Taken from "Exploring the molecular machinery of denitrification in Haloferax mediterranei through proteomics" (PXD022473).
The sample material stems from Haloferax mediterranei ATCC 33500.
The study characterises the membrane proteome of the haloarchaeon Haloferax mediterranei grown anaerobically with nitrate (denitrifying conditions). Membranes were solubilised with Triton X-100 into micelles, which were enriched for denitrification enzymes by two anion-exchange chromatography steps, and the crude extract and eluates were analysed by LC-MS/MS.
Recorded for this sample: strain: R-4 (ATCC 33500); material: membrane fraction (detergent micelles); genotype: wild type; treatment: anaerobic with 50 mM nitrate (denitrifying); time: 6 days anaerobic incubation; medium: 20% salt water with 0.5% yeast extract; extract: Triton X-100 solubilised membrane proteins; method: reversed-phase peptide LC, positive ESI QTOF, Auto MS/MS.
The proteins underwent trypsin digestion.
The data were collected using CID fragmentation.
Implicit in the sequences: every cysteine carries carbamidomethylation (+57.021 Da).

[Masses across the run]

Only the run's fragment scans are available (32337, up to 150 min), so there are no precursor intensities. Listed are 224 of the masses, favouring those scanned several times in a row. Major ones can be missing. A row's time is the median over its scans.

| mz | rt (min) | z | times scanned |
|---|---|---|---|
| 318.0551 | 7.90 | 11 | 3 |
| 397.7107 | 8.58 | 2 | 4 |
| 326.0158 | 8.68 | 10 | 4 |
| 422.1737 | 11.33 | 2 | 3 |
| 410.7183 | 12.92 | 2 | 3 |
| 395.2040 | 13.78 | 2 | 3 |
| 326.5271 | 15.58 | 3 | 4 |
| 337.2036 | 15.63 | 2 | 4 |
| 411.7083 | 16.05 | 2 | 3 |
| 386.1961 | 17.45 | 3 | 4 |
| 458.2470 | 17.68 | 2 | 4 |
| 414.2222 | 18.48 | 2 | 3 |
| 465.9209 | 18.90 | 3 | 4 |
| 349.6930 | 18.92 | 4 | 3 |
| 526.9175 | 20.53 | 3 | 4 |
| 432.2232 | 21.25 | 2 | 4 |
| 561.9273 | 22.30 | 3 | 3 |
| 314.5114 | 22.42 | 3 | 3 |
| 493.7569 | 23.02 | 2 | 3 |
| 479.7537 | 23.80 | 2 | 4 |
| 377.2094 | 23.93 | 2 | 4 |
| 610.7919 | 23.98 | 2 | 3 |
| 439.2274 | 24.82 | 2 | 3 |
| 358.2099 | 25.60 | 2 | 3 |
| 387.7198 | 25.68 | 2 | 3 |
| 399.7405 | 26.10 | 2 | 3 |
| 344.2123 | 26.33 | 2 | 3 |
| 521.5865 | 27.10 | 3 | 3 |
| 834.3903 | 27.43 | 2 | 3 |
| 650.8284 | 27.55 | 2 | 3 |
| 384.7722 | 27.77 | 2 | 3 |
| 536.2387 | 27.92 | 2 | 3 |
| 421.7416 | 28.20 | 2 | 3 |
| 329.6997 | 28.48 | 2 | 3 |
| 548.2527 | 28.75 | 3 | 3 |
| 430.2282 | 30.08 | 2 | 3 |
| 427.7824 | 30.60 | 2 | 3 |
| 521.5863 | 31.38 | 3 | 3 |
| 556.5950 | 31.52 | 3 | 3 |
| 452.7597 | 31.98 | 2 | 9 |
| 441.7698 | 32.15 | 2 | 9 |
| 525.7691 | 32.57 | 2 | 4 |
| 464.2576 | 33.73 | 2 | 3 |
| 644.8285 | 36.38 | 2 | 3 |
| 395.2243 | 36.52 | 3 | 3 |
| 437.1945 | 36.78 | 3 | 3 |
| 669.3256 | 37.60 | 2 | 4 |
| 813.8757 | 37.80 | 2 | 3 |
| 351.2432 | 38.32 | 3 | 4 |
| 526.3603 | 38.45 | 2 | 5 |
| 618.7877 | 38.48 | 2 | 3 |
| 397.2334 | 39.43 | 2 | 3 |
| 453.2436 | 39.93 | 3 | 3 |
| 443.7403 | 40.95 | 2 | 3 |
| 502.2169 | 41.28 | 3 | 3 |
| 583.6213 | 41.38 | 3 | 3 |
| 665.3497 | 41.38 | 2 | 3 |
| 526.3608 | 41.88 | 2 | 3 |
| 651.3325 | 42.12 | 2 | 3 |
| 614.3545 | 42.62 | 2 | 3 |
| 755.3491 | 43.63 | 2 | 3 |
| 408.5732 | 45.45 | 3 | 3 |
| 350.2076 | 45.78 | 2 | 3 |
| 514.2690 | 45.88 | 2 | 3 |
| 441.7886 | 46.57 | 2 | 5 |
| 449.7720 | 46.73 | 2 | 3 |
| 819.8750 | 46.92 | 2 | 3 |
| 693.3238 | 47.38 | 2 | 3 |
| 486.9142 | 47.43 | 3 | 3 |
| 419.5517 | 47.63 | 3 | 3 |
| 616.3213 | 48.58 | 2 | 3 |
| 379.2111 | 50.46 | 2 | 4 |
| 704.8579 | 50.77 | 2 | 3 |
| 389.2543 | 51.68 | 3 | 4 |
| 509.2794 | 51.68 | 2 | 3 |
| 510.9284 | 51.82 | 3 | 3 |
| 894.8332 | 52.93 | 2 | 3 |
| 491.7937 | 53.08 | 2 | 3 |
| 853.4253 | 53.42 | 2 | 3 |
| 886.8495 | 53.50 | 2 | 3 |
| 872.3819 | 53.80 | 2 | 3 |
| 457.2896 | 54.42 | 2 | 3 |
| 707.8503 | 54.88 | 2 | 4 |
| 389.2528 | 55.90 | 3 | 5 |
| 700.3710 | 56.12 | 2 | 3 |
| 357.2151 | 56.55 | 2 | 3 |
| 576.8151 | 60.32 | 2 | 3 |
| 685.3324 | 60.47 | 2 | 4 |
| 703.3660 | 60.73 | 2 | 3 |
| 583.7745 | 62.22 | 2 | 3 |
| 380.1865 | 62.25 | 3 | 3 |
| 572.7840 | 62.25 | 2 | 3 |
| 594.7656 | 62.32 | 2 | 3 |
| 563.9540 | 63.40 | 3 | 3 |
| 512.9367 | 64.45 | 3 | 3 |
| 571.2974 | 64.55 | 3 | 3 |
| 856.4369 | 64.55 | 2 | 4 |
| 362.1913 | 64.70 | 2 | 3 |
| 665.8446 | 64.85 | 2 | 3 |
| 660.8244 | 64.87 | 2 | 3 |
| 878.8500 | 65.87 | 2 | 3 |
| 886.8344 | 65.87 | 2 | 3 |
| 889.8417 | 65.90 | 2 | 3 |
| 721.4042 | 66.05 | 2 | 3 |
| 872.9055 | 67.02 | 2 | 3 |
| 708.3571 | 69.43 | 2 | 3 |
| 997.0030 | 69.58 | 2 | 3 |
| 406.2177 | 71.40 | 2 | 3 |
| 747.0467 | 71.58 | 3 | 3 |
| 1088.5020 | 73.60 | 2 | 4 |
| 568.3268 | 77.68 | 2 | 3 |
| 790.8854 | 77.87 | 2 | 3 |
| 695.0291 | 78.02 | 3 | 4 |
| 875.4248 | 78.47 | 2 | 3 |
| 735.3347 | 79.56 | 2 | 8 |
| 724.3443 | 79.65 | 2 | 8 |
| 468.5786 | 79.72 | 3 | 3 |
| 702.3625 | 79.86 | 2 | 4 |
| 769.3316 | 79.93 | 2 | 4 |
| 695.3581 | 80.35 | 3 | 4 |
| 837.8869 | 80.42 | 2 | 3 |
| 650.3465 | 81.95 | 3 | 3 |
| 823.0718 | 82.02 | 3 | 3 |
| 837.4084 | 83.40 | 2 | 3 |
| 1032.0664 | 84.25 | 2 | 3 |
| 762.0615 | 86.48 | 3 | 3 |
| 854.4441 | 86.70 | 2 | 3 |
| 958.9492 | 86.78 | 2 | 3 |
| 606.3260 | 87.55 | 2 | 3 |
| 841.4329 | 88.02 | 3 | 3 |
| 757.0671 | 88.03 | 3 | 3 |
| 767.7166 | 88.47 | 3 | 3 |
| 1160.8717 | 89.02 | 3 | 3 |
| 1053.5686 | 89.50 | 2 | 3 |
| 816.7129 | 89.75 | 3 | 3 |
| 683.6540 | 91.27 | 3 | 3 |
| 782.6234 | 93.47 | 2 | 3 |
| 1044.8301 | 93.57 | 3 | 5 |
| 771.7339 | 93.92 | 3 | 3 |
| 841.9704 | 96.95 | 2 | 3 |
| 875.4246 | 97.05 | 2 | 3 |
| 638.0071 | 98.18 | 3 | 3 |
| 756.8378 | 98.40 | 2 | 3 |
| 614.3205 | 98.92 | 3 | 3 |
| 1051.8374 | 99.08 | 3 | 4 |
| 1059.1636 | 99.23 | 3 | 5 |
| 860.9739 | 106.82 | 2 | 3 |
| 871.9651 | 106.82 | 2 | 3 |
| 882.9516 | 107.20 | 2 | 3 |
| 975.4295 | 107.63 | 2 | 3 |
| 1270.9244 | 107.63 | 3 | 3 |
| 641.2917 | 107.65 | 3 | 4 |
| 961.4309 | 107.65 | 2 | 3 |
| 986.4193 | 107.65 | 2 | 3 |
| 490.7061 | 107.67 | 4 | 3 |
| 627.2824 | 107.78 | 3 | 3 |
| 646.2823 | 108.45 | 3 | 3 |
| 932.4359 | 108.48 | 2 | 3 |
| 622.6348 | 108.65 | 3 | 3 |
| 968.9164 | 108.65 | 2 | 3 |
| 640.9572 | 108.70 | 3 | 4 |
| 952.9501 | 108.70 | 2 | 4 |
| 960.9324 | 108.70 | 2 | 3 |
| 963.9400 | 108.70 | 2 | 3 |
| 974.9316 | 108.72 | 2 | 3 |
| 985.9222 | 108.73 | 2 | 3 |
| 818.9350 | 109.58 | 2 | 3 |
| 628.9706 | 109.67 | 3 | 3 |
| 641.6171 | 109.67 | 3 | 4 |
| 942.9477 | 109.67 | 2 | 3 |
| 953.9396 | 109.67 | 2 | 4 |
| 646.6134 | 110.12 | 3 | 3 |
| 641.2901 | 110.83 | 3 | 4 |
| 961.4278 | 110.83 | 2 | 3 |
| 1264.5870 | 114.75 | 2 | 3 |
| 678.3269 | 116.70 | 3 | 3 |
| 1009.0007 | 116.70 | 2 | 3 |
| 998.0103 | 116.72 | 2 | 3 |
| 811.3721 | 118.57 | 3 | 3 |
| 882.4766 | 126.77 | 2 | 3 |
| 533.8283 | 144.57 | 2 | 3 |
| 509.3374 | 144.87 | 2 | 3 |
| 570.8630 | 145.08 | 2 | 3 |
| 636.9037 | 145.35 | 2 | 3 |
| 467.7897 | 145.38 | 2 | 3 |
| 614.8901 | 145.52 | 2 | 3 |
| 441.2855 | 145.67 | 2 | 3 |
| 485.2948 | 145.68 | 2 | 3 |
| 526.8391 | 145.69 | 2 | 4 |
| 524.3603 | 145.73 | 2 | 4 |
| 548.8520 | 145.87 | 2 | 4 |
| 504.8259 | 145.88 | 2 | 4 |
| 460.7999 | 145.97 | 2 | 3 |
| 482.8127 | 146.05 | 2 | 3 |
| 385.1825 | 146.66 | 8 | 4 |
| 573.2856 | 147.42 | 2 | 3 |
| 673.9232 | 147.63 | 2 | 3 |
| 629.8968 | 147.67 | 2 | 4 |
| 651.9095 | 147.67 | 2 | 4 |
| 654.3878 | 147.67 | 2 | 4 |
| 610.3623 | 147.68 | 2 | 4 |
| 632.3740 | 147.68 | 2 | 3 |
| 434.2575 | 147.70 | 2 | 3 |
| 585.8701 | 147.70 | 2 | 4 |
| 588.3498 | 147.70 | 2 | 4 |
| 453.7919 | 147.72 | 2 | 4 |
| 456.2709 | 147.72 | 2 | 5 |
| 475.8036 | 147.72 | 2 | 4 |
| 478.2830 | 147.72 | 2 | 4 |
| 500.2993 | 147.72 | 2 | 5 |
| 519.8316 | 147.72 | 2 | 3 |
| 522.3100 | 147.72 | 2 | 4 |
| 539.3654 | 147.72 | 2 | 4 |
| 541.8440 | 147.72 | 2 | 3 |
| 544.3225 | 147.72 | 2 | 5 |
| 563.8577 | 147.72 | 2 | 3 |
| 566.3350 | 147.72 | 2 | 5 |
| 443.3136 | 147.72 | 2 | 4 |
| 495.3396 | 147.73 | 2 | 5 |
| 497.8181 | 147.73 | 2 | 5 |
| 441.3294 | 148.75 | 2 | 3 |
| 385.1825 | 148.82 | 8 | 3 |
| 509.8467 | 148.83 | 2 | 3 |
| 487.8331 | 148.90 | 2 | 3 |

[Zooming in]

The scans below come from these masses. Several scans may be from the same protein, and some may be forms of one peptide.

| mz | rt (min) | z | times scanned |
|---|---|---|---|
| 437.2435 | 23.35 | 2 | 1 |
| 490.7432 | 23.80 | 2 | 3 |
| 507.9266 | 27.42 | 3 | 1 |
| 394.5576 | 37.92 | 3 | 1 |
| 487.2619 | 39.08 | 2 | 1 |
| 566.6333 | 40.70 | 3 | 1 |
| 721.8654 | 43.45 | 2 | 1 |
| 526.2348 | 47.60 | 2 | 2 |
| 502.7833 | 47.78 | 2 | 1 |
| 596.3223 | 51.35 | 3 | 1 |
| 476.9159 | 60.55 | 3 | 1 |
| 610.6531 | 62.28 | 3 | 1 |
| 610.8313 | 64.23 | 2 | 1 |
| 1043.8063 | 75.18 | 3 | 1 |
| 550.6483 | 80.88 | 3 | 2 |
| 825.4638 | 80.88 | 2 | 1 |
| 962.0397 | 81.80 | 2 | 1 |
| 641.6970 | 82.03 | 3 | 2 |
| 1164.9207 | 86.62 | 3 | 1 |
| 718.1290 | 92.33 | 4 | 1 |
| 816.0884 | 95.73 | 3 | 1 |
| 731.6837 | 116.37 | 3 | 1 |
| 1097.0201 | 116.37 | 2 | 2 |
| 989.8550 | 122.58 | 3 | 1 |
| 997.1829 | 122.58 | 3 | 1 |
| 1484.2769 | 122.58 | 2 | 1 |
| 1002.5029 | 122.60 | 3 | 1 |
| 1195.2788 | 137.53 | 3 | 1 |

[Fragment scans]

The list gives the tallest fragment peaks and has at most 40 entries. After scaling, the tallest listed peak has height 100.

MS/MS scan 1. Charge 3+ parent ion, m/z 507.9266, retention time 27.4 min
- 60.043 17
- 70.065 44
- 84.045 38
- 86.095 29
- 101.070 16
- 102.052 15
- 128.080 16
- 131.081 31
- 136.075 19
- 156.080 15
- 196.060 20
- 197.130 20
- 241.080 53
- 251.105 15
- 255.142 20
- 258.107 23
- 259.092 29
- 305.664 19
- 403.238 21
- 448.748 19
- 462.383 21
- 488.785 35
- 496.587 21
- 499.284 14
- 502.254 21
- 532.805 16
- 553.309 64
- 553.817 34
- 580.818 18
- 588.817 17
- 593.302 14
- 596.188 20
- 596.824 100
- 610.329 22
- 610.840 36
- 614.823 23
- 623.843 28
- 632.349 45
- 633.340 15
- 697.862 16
Ion assignments: {"60.043": "imm S", "70.065": "imm P", "84.045": "imm E-H2O", "86.095": "imm L/I", "136.075": "imm Y", "241.080": "b2-H2O", "255.142": "y3²⁺", "259.092": "b2", "305.664": "y4²⁺", "488.785": "y7²⁺", "502.254": "parent-NH3³⁺", "553.309": "y8²⁺", "593.302": "y4-NH3", "596.824": "y9²⁺", "610.329": "y4", "623.843": "y10-NH3²⁺", "632.349": "y10²⁺"}
Best match: EEASERPITK(carb)YR (85%); something else (15%)
Source protein: Flavin-dependent dehydrogenase (ydiS, I3R859)

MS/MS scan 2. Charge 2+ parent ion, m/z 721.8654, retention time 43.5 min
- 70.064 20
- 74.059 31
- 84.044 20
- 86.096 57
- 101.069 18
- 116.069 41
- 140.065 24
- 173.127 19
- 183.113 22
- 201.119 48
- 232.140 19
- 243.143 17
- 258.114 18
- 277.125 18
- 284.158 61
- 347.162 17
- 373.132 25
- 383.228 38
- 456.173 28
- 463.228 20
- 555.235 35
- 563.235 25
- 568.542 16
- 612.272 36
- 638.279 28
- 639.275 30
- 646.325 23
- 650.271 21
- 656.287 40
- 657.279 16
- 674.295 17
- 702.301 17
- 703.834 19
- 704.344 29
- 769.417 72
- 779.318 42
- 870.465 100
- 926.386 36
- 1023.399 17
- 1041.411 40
Ion assignments: {"70.064": "imm P", "74.059": "imm T", "84.044": "imm E-H2O", "86.096": "imm L/I", "373.132": "b3", "456.173": "b4-H2O", "555.235": "b5-H2O", "656.287": "b6-H2O", "657.279": "b6-NH3", "674.295": "b6", "769.417": "y7", "870.465": "y8"}
Best match: EENTVTPPSLEAR (90%)
Source protein: Flavin-dependent dehydrogenase (ydiS, I3R859)
Likely also present: ISTVDFESTDDGR, 2+, precursor 721.33. Ions: y2 232.140, y6 650.271, y7 779.318, y8 926.386, y9 1041.411

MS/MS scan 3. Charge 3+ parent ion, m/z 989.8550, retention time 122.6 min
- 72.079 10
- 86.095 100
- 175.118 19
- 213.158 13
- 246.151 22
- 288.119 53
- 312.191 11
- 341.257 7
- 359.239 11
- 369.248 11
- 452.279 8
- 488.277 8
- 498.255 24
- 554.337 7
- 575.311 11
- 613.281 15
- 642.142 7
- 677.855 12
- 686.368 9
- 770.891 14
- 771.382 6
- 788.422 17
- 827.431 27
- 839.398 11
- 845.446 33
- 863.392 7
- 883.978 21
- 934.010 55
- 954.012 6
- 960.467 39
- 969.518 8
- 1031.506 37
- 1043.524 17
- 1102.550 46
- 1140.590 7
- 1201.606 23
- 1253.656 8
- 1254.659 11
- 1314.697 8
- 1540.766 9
Ion assignments: {"72.079": "imm V", "86.095": "imm L/I", "175.118": "y1", "213.158": "b2", "246.151": "y2", "288.119": "internal TAD", "312.191": "internal PIT", "359.239": "y3", "369.248": "b4", "452.279": "b5-H2O", "488.277": "y4", "498.255": "internal PITAD", "575.311": "y5", "686.368": "b7", "788.422": "y7", "827.431": "y8-H2O", "845.446": "y8", "954.012": "y19-H2O²⁺", "960.467": "y9", "1031.506": "y10", "1043.524": "b10", "1102.550": "y11", "1201.606": "y12", "1253.656": "b12", "1254.659": "b12+i", "1314.697": "y13", "1540.766": "b15"}
Best match: IVGVTTDELDPITADIIVAADGVNSELAR (99%)
Source protein: Flavin-dependent dehydrogenase (ydiS, I3R859)

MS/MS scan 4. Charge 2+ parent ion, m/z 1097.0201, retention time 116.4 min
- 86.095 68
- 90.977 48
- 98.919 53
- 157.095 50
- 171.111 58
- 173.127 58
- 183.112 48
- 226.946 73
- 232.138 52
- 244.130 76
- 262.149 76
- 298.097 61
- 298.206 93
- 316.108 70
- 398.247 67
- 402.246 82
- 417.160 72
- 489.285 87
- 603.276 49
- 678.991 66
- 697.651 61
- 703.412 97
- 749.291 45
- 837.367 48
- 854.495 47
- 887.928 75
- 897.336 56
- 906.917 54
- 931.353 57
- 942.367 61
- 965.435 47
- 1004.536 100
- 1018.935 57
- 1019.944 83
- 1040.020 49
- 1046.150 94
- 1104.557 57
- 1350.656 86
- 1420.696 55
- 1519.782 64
Ion assignments: {"86.095": "imm L/I", "157.095": "b2", "232.138": "y2", "402.246": "y4", "417.160": "internal DDSV", "489.285": "y5", "703.412": "y7", "1004.536": "y10", "1420.696": "y14", "1519.782": "y15"}
Best match: GVAEDDSVADMVDSVLTSAVGR (90%)
Source protein: Flavin-dependent dehydrogenase (ydiS, I3R859)

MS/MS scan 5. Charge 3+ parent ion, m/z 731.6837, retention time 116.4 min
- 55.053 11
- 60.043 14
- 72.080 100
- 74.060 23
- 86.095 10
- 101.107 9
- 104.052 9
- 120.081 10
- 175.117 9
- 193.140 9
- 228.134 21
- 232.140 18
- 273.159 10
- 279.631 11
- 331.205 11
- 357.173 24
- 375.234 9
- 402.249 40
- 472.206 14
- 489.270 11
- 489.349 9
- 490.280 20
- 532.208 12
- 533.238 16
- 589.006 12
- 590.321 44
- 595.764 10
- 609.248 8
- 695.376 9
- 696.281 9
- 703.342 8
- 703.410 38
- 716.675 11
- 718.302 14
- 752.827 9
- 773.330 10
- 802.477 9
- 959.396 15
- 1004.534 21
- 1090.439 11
Same neutral mass as scan 4, in a different charge state and at about the same time. Recurring here: scan 4's y2, y4, y7 and y10.
Ion assignments: {"60.043": "imm S", "72.080": "imm V", "74.060": "imm T", "86.095": "imm L/I", "104.052": "imm M", "175.117": "y1", "228.134": "b3", "232.140": "y2", "331.205": "y3", "357.173": "b4", "402.249": "y4", "472.206": "b5", "489.270": "y5", "590.321": "y6", "703.410": "y7", "773.330": "b8", "802.477": "y8", "959.396": "b10", "1004.534": "y10", "1090.439": "b11"}
Best match: GVAEDDSVADMVDSVLTSAVGR (99%)
Source protein: Flavin-dependent dehydrogenase (ydiS, I3R859)

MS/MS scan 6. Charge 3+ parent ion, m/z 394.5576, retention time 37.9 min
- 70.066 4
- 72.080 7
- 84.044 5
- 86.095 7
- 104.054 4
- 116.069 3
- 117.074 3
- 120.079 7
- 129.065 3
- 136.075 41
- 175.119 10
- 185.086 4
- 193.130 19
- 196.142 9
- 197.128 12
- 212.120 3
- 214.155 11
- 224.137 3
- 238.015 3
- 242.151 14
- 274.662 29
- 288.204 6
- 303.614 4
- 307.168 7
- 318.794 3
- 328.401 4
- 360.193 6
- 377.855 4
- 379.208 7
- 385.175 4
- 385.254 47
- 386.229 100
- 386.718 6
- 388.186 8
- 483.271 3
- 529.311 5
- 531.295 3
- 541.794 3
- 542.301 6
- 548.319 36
Ion assignments: {"70.066": "imm P", "72.080": "imm V", "84.044": "imm E-H2O", "86.095": "imm L/I", "120.079": "imm F", "175.119": "y1", "307.168": "y5²⁺", "379.208": "y3", "541.794": "y9²⁺"}
Best match: VALREPHFGR (90%)
Source protein: Flavin-dependent dehydrogenase (ydiS, I3R859)

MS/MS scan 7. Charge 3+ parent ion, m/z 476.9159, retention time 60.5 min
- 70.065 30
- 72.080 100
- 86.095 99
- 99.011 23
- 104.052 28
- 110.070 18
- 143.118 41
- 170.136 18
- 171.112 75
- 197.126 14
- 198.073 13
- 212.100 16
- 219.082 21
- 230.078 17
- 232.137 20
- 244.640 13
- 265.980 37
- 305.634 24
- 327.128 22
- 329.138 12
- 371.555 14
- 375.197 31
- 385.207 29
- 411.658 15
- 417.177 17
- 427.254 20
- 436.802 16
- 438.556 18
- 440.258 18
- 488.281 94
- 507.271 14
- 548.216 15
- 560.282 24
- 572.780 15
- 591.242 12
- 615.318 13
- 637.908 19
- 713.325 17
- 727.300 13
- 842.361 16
Ion assignments: {"70.065": "imm P", "72.080": "imm V", "86.095": "imm L/I", "104.052": "imm M", "143.118": "a2", "171.112": "b2", "212.100": "internal PN", "230.078": "internal ND", "244.640": "y4²⁺", "327.128": "internal PND", "375.197": "y3", "385.207": "b4", "488.281": "y4", "842.361": "b8"}
Best match: AVVDMPNDVIAER (90%)
Source protein: Flavin-dependent dehydrogenase (ydiS, I3R859)

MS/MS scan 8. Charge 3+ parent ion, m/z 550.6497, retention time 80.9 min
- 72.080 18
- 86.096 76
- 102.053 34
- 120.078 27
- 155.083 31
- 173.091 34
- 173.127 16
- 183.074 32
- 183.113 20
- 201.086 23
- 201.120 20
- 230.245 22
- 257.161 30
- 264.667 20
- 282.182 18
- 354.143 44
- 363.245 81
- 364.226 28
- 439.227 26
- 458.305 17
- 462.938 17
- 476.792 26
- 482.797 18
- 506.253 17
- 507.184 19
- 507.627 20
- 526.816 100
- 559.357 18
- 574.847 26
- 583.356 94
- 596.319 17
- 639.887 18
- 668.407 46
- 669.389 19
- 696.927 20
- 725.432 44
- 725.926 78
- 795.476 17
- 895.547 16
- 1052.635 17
Ion assignments: {"72.080": "imm V", "86.096": "imm L/I", "102.053": "a1", "173.091": "a2", "183.074": "b2-H2O", "201.086": "b2", "354.143": "b5-H2O", "458.305": "y4", "526.816": "y10²⁺", "559.357": "y5", "574.847": "y11-NH3²⁺", "583.356": "y11²⁺", "639.887": "y12²⁺", "668.407": "y13²⁺", "696.927": "y14²⁺", "725.432": "y15²⁺", "795.476": "y7", "1052.635": "y10"}
Best match: EAGGGLLTGVHVTGLLR (99%)
Source protein: Flavin-dependent dehydrogenase (ydiS, I3R859)

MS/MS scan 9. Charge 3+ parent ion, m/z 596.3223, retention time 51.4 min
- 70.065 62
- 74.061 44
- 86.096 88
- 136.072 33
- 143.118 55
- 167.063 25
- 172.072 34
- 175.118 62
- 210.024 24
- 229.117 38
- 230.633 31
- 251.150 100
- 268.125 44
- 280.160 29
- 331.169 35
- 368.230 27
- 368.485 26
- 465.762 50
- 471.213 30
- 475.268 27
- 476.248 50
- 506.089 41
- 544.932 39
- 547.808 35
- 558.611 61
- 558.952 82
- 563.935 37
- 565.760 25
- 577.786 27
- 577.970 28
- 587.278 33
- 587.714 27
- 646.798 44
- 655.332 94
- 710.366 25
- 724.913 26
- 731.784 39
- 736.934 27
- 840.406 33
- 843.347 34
Ion assignments: {"74.061": "y1²⁺", "86.096": "imm L/I", "230.633": "b4-H2O²⁺", "251.150": "b2", "465.762": "b9-H2O²⁺", "655.332": "y12²⁺", "710.366": "y6"}
Best match: IHNIAGDKVESFDLTK (40%); something else (60%)
Source protein: Flavin-dependent dehydrogenase (ydiS, I3R859), if the peptide is right

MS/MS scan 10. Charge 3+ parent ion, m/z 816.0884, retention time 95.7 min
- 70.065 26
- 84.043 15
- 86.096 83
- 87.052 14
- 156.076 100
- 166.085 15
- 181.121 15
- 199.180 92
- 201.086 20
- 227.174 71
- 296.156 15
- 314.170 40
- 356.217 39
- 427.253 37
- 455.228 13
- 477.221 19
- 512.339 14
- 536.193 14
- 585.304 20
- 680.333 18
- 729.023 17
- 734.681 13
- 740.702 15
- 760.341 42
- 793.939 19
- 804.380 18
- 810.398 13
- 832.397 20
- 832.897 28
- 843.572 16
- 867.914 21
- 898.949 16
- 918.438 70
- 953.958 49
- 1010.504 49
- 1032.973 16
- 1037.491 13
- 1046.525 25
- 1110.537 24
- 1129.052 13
Ion assignments: {"70.065": "imm P", "84.043": "imm E-H2O", "86.096": "imm L/I", "156.076": "y1", "199.180": "a2", "201.086": "internal EA", "227.174": "b2", "314.170": "internal LEA", "356.217": "b3", "427.253": "b4", "760.341": "y7", "832.397": "y16²⁺", "832.897": "y16²⁺+i", "867.914": "y17²⁺", "918.438": "y18²⁺", "953.958": "y19²⁺", "1010.504": "y20²⁺", "1110.537": "y22²⁺"}
Best match: LLEAIATAGGEHPVDVIPTFMGAH (90%)
Source protein: Imidazolonepropionase (hutI, I3RB42)

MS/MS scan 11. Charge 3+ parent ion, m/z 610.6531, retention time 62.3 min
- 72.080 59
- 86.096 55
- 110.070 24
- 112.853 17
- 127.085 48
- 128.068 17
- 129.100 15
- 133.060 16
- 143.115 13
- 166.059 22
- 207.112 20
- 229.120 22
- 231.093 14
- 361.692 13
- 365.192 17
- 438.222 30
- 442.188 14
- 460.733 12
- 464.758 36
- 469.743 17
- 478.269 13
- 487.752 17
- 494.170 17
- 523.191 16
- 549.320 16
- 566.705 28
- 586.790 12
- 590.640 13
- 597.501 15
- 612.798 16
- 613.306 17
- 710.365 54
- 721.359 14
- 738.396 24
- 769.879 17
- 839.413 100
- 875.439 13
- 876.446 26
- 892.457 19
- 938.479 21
Ion assignments: {"72.080": "imm V", "86.096": "imm L/I", "110.070": "imm H", "365.192": "b3", "438.222": "b8-NH3²⁺", "460.733": "y8-H2O²⁺", "469.743": "y8²⁺", "478.269": "b4", "487.752": "b9-NH3²⁺", "549.320": "b5", "612.798": "y10²⁺", "613.306": "y10²⁺+i", "710.365": "y6", "721.359": "b7", "839.413": "y7", "875.439": "b8-NH3", "892.457": "b8", "938.479": "y8"}
Best match: IHNIAGDK(carb)VESFDLTK (90%)
Source protein: Flavin-dependent dehydrogenase (ydiS, I3R859)

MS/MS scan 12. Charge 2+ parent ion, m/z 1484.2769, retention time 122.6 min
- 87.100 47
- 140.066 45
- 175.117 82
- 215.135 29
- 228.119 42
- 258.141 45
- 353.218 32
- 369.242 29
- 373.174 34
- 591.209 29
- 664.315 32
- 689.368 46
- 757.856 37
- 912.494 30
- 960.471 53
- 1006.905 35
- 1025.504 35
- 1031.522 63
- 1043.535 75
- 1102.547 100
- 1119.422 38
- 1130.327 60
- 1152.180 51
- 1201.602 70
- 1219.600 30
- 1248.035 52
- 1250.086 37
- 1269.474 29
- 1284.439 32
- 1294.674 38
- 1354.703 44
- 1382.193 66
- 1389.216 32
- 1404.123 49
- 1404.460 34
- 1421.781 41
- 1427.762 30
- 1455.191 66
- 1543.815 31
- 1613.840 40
The same neutral mass as scan 3, in a different charge state and at about the same time. Recurring here: scan 3's b10, y1, y9, y10, y11 and y12.
Ion assignments: {"175.117": "y1", "258.141": "internal GVT", "689.368": "y6", "960.471": "y9", "1025.504": "b10-H2O", "1031.522": "y10", "1043.535": "b10", "1102.547": "y11", "1201.602": "y12", "1354.703": "b13", "1427.762": "y14", "1613.840": "y16"}
Best match: IVGVTTDELDPITADIIVAADGVNSELAR (90%)
Source protein: Flavin-dependent dehydrogenase (ydiS, I3R859)

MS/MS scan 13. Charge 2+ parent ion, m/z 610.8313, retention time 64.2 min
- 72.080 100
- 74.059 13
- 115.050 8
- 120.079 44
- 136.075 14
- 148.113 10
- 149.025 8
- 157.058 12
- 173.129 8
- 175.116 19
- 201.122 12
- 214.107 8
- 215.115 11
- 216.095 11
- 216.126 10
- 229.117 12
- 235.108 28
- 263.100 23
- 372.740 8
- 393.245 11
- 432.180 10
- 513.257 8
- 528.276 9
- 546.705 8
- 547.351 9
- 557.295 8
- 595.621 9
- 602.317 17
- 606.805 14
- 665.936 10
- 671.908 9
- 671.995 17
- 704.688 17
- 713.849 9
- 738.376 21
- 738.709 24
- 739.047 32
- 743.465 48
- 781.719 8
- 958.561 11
Ion assignments: {"72.080": "imm V", "74.059": "imm T", "120.079": "imm F", "173.129": "internal TV-CO", "201.122": "internal TV", "235.108": "a2", "263.100": "b2", "547.351": "y5", "602.317": "parent-NH3²⁺", "743.465": "y7", "958.561": "y9"}
Best match: FDTNPVSTVLK (90%)
Source protein: Imidazolonepropionase (hutI, I3RB42)

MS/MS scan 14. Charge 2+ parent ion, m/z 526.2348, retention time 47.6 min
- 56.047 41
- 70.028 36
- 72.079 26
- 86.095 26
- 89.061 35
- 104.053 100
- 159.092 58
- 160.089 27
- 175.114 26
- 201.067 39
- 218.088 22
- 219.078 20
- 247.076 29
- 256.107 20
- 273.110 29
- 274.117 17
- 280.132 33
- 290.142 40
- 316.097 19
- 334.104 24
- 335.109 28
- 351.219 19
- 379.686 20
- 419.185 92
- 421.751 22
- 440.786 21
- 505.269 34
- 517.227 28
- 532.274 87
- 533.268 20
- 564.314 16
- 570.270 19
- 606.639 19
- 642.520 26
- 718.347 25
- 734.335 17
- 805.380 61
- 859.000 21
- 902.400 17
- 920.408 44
Ion assignments: {"86.095": "imm L/I", "104.053": "imm M", "159.092": "imm W", "219.078": "a2", "247.076": "b2", "256.107": "internal SW-H2O", "274.117": "internal SW", "290.142": "y2", "316.097": "b3-H2O", "334.104": "b3", "419.185": "y3", "517.227": "parent-H2O²⁺", "532.274": "y4", "718.347": "y5", "805.380": "y6", "902.400": "y7-H2O", "920.408": "y7"}
Best match: MDSWLEDR (90%)
Source protein: Flavin-dependent dehydrogenase (ydiS, I3R859)

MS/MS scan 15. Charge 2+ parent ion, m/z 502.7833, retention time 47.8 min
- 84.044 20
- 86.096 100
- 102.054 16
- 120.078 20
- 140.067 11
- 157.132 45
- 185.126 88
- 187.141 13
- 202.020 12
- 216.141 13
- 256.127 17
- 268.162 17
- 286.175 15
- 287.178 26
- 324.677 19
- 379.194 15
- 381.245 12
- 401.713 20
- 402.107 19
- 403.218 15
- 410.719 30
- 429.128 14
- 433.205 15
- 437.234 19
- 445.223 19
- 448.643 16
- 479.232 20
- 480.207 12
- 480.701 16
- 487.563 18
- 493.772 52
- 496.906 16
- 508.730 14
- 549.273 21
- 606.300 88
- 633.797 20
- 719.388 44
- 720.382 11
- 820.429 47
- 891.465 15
Ion assignments: {"86.096": "imm L/I", "157.132": "a2", "185.126": "b2", "268.162": "b3-H2O", "286.175": "b3", "381.245": "b4-H2O", "401.713": "y8-H2O²⁺", "410.719": "y8²⁺", "437.234": "y9-H2O²⁺", "445.223": "y4-NH3", "493.772": "parent-H2O²⁺", "549.273": "y5", "606.300": "y6", "719.388": "y7", "820.429": "y8", "891.465": "y9"}
Best match: IATLGSVGMR (99%)
Source protein: Imidazolonepropionase (hutI, I3RB42)

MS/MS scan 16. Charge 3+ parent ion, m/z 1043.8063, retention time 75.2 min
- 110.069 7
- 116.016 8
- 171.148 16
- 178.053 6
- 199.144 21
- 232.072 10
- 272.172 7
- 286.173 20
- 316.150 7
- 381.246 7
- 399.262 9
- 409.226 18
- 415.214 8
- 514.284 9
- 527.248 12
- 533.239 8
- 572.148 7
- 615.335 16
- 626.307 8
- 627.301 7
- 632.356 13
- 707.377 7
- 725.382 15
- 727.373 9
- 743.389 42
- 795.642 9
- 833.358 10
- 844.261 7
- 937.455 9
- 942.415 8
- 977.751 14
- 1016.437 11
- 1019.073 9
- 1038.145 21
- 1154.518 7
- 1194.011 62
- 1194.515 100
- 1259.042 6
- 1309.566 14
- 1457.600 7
Ion assignments: {"110.069": "imm H", "171.148": "a2", "199.144": "b2", "272.172": "y2", "286.173": "b3", "316.150": "internal SLD", "381.246": "b4-H2O", "399.262": "b4", "409.226": "y3", "415.214": "internal VSLD", "514.284": "b5", "533.239": "y8-H2O²⁺", "615.335": "b6", "627.301": "y10²⁺", "725.382": "b7-H2O", "743.389": "b7", "942.415": "y16-H2O²⁺", "1038.145": "parent-NH3³⁺", "1154.518": "y9", "1194.011": "y20²⁺", "1194.515": "y20²⁺+i", "1457.600": "y25-NH3²⁺"}
Best match: VVSLDTQPCVECGTCAVVAETEWEHPR (90%)
Source protein: Flavin-dependent dehydrogenase (ydiS, I3R859)

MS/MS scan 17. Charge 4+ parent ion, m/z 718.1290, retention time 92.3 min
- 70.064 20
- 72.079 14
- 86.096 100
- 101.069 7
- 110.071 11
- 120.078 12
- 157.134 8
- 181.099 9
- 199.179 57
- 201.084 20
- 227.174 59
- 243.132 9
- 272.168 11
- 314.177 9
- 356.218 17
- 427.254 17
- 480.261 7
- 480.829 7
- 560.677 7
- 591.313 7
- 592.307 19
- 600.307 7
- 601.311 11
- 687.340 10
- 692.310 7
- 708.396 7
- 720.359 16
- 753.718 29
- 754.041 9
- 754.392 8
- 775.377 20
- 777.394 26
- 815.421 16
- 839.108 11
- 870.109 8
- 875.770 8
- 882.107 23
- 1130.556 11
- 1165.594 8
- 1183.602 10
Compared with scan 10, this peptide measures about 423.24 Da heavier. Recurring here: scan 10's b2, b3 and b4. Shifted by that mass, divided by the ion's charge: that scan's y7 to 1183.602 (y11 here), y19²⁺ to 1165.594 (y23²⁺ here).
Ion assignments: {"70.064": "imm P", "72.079": "imm V", "86.096": "imm L/I", "110.071": "imm H", "199.179": "a2", "227.174": "b2", "243.132": "internal LE", "272.168": "y2", "356.218": "b3", "427.254": "b4", "592.307": "y11²⁺", "753.718": "y22³⁺", "777.394": "y23³⁺", "1165.594": "y23²⁺", "1183.602": "y11"}
Best match: LLEAIATAGGEHPVDVIPTFMGAHAVPR (90%)
Source protein: Imidazolonepropionase (hutI, I3RB42)

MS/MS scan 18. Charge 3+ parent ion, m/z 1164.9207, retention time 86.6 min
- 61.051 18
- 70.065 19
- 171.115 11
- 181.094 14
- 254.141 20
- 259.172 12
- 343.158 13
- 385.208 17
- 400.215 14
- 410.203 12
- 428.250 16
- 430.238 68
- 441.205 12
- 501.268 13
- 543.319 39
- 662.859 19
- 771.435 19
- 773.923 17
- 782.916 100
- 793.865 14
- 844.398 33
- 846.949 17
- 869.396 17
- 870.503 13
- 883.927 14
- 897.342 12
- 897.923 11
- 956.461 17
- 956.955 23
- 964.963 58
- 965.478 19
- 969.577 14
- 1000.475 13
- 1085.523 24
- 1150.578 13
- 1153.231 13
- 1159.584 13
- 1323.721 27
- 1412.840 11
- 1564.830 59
Ion assignments: {"70.065": "imm P", "171.115": "b2", "385.208": "internal DAVV", "400.215": "internal GTLQ", "410.203": "internal PGSPA", "430.238": "b5", "501.268": "b6", "543.319": "y5", "771.435": "y7", "773.923": "y16-H2O²⁺", "782.916": "y16²⁺", "793.865": "b17²⁺", "844.398": "b18²⁺", "846.949": "y17²⁺", "870.503": "y8", "956.461": "b20-NH3²⁺", "956.955": "b20-NH3²⁺+i", "964.963": "b20²⁺", "969.577": "y9", "1085.523": "b23²⁺", "1323.721": "y13", "1564.830": "y16"}
Best match: GITSAAANALDRDDGTGTLQPGSPADAVVLDIPSAR (90%)
Source protein: Imidazolonepropionase (hutI, I3RB42)

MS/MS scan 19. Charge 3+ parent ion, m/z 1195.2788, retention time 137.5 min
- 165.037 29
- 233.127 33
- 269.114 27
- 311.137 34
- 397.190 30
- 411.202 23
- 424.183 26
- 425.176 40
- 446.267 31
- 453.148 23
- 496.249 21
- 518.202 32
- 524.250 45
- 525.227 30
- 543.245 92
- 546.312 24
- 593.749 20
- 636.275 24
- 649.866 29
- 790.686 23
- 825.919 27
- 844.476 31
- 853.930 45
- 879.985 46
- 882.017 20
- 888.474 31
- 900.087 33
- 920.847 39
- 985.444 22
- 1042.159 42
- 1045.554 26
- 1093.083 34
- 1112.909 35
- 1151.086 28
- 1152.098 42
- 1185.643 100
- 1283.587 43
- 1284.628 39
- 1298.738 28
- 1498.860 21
Ion assignments: {"311.137": "b2", "397.190": "a3", "425.176": "b3", "446.267": "y4", "524.250": "b4", "649.866": "y12²⁺", "879.985": "y16²⁺", "888.474": "y8", "1151.086": "y21²⁺", "1185.643": "y11", "1283.587": "b11", "1298.738": "y12", "1498.860": "y14"}
Best match: FYNVPMLSSMIPDTQTPYVTLPTVIAEELGTR (90%)
Source protein: Flavin-dependent dehydrogenase (ydiS, I3R859)

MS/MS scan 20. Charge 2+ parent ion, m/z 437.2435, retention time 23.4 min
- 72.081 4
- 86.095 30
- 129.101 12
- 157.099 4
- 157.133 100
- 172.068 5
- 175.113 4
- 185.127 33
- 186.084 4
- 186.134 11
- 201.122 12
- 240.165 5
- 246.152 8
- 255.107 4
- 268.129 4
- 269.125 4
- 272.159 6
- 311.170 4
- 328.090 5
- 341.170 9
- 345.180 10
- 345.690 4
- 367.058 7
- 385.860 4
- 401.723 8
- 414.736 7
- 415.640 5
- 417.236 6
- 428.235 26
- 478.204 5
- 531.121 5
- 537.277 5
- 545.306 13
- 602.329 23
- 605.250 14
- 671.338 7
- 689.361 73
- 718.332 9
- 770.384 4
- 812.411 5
Ion assignments: {"86.095": "imm L/I", "157.133": "a2", "185.127": "b2", "201.122": "internal LS", "272.159": "b3", "311.170": "b4-H2O", "345.180": "y6²⁺", "401.723": "y7²⁺", "428.235": "parent-H2O²⁺", "545.306": "y4", "602.329": "y5", "671.338": "y6-H2O", "689.361": "y6"}
Best match: ALSGQLER (99%)
Source protein: Flavin-dependent dehydrogenase (ydiS, I3R859)

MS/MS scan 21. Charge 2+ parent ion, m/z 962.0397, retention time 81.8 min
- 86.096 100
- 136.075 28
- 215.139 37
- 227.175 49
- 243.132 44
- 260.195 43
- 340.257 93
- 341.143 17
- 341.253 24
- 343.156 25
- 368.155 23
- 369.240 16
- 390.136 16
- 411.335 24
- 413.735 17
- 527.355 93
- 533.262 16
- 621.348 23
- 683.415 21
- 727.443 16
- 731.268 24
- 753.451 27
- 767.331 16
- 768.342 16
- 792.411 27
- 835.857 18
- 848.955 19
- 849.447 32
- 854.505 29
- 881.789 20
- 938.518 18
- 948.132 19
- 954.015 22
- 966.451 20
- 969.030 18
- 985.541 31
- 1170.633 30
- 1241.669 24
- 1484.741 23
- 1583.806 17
Ion assignments: {"86.096": "imm L/I", "227.175": "b2", "260.195": "y2", "340.257": "b3", "527.355": "y5", "621.348": "y12²⁺", "753.451": "b8", "792.411": "y16²⁺", "848.955": "y17²⁺", "854.505": "y8", "938.518": "b10", "985.541": "y9", "1170.633": "y11", "1241.669": "y12", "1484.741": "y15", "1583.806": "y16"}
Best match: LLLVGDAAGQMQAQGPIIK (99%)
Source protein: Flavin-dependent dehydrogenase (ydiS, I3R859)

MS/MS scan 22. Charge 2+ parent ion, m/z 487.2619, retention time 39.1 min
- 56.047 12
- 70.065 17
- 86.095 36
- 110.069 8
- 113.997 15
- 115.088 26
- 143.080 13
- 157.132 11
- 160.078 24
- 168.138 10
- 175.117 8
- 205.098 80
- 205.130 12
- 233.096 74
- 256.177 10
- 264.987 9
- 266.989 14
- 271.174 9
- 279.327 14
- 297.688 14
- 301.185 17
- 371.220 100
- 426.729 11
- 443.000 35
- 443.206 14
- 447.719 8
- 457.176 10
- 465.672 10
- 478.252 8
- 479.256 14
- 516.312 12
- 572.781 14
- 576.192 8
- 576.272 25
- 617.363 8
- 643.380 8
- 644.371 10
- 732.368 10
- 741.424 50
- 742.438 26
Ion assignments: {"70.065": "imm P", "86.095": "imm L/I", "175.117": "y1", "205.098": "a2", "233.096": "b2", "271.174": "y2-NH3", "371.220": "y6²⁺", "478.252": "parent-H2O²⁺", "516.312": "y4", "644.371": "y5", "741.424": "y6"}
Best match: MTPQEVIR (99%)
Source protein: Imidazolonepropionase (hutI, I3RB42)

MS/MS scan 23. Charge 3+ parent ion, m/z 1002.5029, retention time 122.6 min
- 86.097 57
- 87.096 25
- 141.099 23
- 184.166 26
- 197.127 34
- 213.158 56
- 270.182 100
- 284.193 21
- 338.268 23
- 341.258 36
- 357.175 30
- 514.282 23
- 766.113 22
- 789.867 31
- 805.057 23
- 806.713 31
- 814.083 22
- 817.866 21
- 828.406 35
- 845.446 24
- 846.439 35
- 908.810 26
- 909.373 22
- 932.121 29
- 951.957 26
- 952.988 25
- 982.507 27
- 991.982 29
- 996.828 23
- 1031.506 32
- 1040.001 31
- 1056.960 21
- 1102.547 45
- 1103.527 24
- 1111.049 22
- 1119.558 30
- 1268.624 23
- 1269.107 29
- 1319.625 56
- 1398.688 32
Ion assignments: {"86.097": "imm L/I", "213.158": "b2", "270.182": "b3", "357.175": "internal VAAD", "828.406": "y8-NH3", "845.446": "y8", "996.828": "parent-NH3³⁺", "1031.506": "y10", "1102.547": "y11", "1268.624": "y24²⁺"}
Best match: IVGVTTDELDPITADIIVAADGVNSELAR and a calcium ion in place of two protons (+37.947 Da), position not fixed by the fragments (40%); something else (60%)
Source protein: Flavin-dependent dehydrogenase (ydiS, I3R859), if the peptide is right

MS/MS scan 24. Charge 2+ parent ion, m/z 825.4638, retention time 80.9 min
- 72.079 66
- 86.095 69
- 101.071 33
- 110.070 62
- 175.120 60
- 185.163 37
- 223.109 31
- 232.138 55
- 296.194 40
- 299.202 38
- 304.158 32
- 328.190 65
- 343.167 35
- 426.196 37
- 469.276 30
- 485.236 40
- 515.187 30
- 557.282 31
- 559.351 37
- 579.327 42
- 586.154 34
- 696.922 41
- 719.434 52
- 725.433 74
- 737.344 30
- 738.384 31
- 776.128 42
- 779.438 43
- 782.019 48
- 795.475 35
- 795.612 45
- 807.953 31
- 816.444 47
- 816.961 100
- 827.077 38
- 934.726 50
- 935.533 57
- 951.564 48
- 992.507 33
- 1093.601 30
Same neutral mass as scan 8, in a different charge state and at about the same time. Recurring here: that scan's y5, y7, y14²⁺ and y15²⁺.
Ion assignments: {"72.079": "imm V", "86.095": "imm L/I", "110.070": "imm H", "175.120": "y1", "485.236": "b6", "559.351": "y5", "696.922": "y14²⁺", "725.433": "y15²⁺", "738.384": "b9-H2O", "795.475": "y7", "816.961": "parent-NH3²⁺", "951.564": "y9", "992.507": "b11"}
Best match: EAGGGLLTGVHVTGLLR (90%)
Source protein: Flavin-dependent dehydrogenase (ydiS, I3R859)

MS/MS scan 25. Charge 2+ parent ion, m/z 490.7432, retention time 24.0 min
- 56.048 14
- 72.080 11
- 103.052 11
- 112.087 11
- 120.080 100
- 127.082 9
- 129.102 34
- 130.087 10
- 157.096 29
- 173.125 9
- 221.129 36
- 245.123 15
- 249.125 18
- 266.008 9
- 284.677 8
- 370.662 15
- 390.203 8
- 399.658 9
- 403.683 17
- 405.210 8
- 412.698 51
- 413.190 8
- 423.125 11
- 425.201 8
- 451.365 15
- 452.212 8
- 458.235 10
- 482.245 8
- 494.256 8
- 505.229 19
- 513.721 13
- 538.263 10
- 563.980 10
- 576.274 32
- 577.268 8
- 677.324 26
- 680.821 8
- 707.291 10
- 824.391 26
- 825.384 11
Ion assignments: {"72.080": "imm V", "112.087": "imm R-NH3", "120.080": "imm F", "129.102": "a2", "157.096": "b2", "245.123": "y2-NH3", "390.203": "y3", "405.210": "b4", "412.698": "y7²⁺", "458.235": "b5-H2O", "505.229": "y4", "576.274": "y5", "677.324": "y6", "824.391": "y7"}
Best match: GVFTADQSR (99%)
Source protein: Imidazolonepropionase (hutI, I3RB42)

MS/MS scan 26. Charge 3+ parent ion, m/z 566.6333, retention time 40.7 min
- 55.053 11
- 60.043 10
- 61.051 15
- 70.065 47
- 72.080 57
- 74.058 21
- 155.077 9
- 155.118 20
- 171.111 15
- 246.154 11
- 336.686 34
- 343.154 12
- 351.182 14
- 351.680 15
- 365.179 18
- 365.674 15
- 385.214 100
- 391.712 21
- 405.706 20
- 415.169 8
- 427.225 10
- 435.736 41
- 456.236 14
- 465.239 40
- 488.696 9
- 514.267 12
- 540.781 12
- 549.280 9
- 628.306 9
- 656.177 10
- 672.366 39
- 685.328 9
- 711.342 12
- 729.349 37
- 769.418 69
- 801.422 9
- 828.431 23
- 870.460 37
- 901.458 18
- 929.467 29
Relative to scan 2, this peptide measures about 255.16 Da heavier. Shared peaks include scan 2's y7 and y8. Moved by the same mass: that scan's b3 to 628.306 (b5 here), b6 to 929.467 (b8 here).
Ion assignments: {"60.043": "imm S", "70.065": "imm P", "72.080": "imm V", "246.154": "y2", "336.686": "y6²⁺", "365.179": "b6²⁺", "385.214": "b3", "405.706": "b7-H2O²⁺", "427.225": "y8-NH3²⁺", "435.736": "y8²⁺", "456.236": "b8-H2O²⁺", "465.239": "b8²⁺", "514.267": "b4", "628.306": "b5", "672.366": "y6", "711.342": "b6-H2O", "729.349": "b6", "769.418": "y7", "828.431": "b7", "870.460": "y8", "929.467": "b8"}
Best match: VREENTVTPPSLEAR (99%)
Source protein: Flavin-dependent dehydrogenase (ydiS, I3R859)

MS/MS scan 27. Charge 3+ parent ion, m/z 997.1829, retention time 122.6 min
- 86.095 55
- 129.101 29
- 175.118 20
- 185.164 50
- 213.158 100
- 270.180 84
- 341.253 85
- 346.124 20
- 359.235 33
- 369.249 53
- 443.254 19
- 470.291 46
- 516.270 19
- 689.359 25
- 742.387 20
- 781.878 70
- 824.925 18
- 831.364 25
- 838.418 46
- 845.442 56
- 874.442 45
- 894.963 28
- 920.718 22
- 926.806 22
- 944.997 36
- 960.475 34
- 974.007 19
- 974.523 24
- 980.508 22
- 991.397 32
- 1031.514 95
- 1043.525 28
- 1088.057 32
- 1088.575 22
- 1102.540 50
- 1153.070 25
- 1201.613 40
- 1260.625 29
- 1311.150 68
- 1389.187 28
Against scan 3, the neutral mass is about 21.98 Da heavier. The peaks in common include scan 3's b10, y1, y3, y8, y9, y10, y11 and y12.
Ion assignments: {"86.095": "imm L/I", "175.118": "y1", "185.164": "a2", "213.158": "b2", "270.180": "b3", "341.253": "a4", "346.124": "internal TDE", "359.235": "y3", "369.249": "b4", "470.291": "b5", "689.359": "y6", "845.442": "y8", "960.475": "y9", "974.007": "y19²⁺", "1031.514": "y10", "1043.525": "b10", "1088.057": "y21²⁺", "1102.540": "y11", "1201.613": "y12", "1260.625": "y24²⁺", "1311.150": "y25²⁺", "1389.187": "y27²⁺"}
Best match: IVGVTTDELDPITADIIVAADGVNSELAR + a sodium ion in place of a proton (+21.982 Da) (site open) (90%)
Source protein: Flavin-dependent dehydrogenase (ydiS, I3R859)

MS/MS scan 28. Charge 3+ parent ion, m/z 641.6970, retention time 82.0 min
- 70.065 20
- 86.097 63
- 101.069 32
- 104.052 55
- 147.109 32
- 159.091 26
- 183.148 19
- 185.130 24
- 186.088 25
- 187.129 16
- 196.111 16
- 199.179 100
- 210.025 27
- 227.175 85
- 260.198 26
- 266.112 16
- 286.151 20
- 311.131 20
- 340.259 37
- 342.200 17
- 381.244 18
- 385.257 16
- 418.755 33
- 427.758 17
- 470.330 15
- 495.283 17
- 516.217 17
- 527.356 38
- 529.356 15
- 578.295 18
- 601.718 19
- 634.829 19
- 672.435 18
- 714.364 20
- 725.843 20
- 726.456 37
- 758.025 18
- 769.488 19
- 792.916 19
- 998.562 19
The same neutral mass as scan 21, in a different charge state and at about the same time. Recurring here: scan 21's b2, b3, y2 and y5.
Ion assignments: {"70.065": "imm P", "86.097": "imm L/I", "101.069": "imm Q", "104.052": "imm M", "186.088": "internal GQ", "199.179": "a2", "227.175": "b2", "260.198": "y2", "340.259": "b3", "427.758": "y8²⁺", "470.330": "y4", "527.356": "y5", "714.364": "y14²⁺", "726.456": "y7"}
Best match: LLLVGDAAGQMQAQGPIIK (90%)
Source protein: Flavin-dependent dehydrogenase (ydiS, I3R859)

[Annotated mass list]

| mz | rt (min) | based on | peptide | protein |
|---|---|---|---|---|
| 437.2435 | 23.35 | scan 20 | ALSGQLER | ydiS |
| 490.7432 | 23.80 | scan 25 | GVFTADQSR | hutI |
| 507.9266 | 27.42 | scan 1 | EEASERPITK(carb)YR | ydiS |
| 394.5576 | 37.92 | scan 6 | VALREPHFGR | ydiS |
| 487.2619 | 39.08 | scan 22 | MTPQEVIR | hutI |
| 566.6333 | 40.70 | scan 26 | VREENTVTPPSLEAR | ydiS |
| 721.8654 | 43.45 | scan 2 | EENTVTPPSLEAR | ydiS |
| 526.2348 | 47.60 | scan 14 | MDSWLEDR | ydiS |
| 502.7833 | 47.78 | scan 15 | IATLGSVGMR | hutI |
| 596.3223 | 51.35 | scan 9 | IHNIAGDKVESFDLTK (only a guess) | ydiS, if the peptide is right |
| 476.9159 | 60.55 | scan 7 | AVVDMPNDVIAER | ydiS |
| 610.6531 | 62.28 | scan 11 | IHNIAGDK(carb)VESFDLTK | ydiS |
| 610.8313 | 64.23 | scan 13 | FDTNPVSTVLK | hutI |
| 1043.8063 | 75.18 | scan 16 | VVSLDTQPCVECGTCAVVAETEWEHPR | ydiS |
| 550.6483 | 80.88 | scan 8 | EAGGGLLTGVHVTGLLR | ydiS |
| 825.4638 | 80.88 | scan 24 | EAGGGLLTGVHVTGLLR | ydiS |
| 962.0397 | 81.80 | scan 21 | LLLVGDAAGQMQAQGPIIK | ydiS |
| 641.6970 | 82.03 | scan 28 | LLLVGDAAGQMQAQGPIIK | ydiS |
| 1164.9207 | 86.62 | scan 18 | GITSAAANALDRDDGTGTLQPGSPADAVVLDIPSAR | hutI |
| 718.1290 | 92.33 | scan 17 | LLEAIATAGGEHPVDVIPTFMGAHAVPR | hutI |
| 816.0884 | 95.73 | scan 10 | LLEAIATAGGEHPVDVIPTFMGAH | hutI |
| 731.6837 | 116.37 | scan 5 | GVAEDDSVADMVDSVLTSAVGR | ydiS |
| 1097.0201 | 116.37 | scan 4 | GVAEDDSVADMVDSVLTSAVGR | ydiS |
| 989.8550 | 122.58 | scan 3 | IVGVTTDELDPITADIIVAADGVNSELAR | ydiS |
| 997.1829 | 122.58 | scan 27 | IVGVTTDELDPITADIIVAADGVNSELAR with a sodium ion in place of a proton (+21.982 Da); the site is not settled | ydiS |
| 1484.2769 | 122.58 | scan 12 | IVGVTTDELDPITADIIVAADGVNSELAR | ydiS |
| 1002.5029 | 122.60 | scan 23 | IVGVTTDELDPITADIIVAADGVNSELAR + a calcium ion in place of two protons (+37.947 Da) (site open) (only a guess) | ydiS, if the peptide is right |
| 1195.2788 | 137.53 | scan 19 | FYNVPMLSSMIPDTQTPYVTLPTVIAEELGTR | ydiS |

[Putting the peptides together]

- Scans 1, 2, 3, 4, 5, 6, 7, 8, 11, 12, 14, 16, 19, 20, 21, 24, 26, 27 and 28: 14 peptides of Flavin-dependent dehydrogenase (ydiS, I3R859). These scans cover residues 70-97, 114-121, 128-144, 149-177, 196-208, 297-325, 380-401, 406-460 and 518-544 of its 554 residues. Scans 9 and 23 may belong here too.
- Scans 10, 13, 15, 17, 18, 22 and 25: 7 peptides of Imidazolonepropionase (hutI, I3RB42). These scans cover residues 163-190, 225-233, 336-389 and 395-405 of its 412 residues.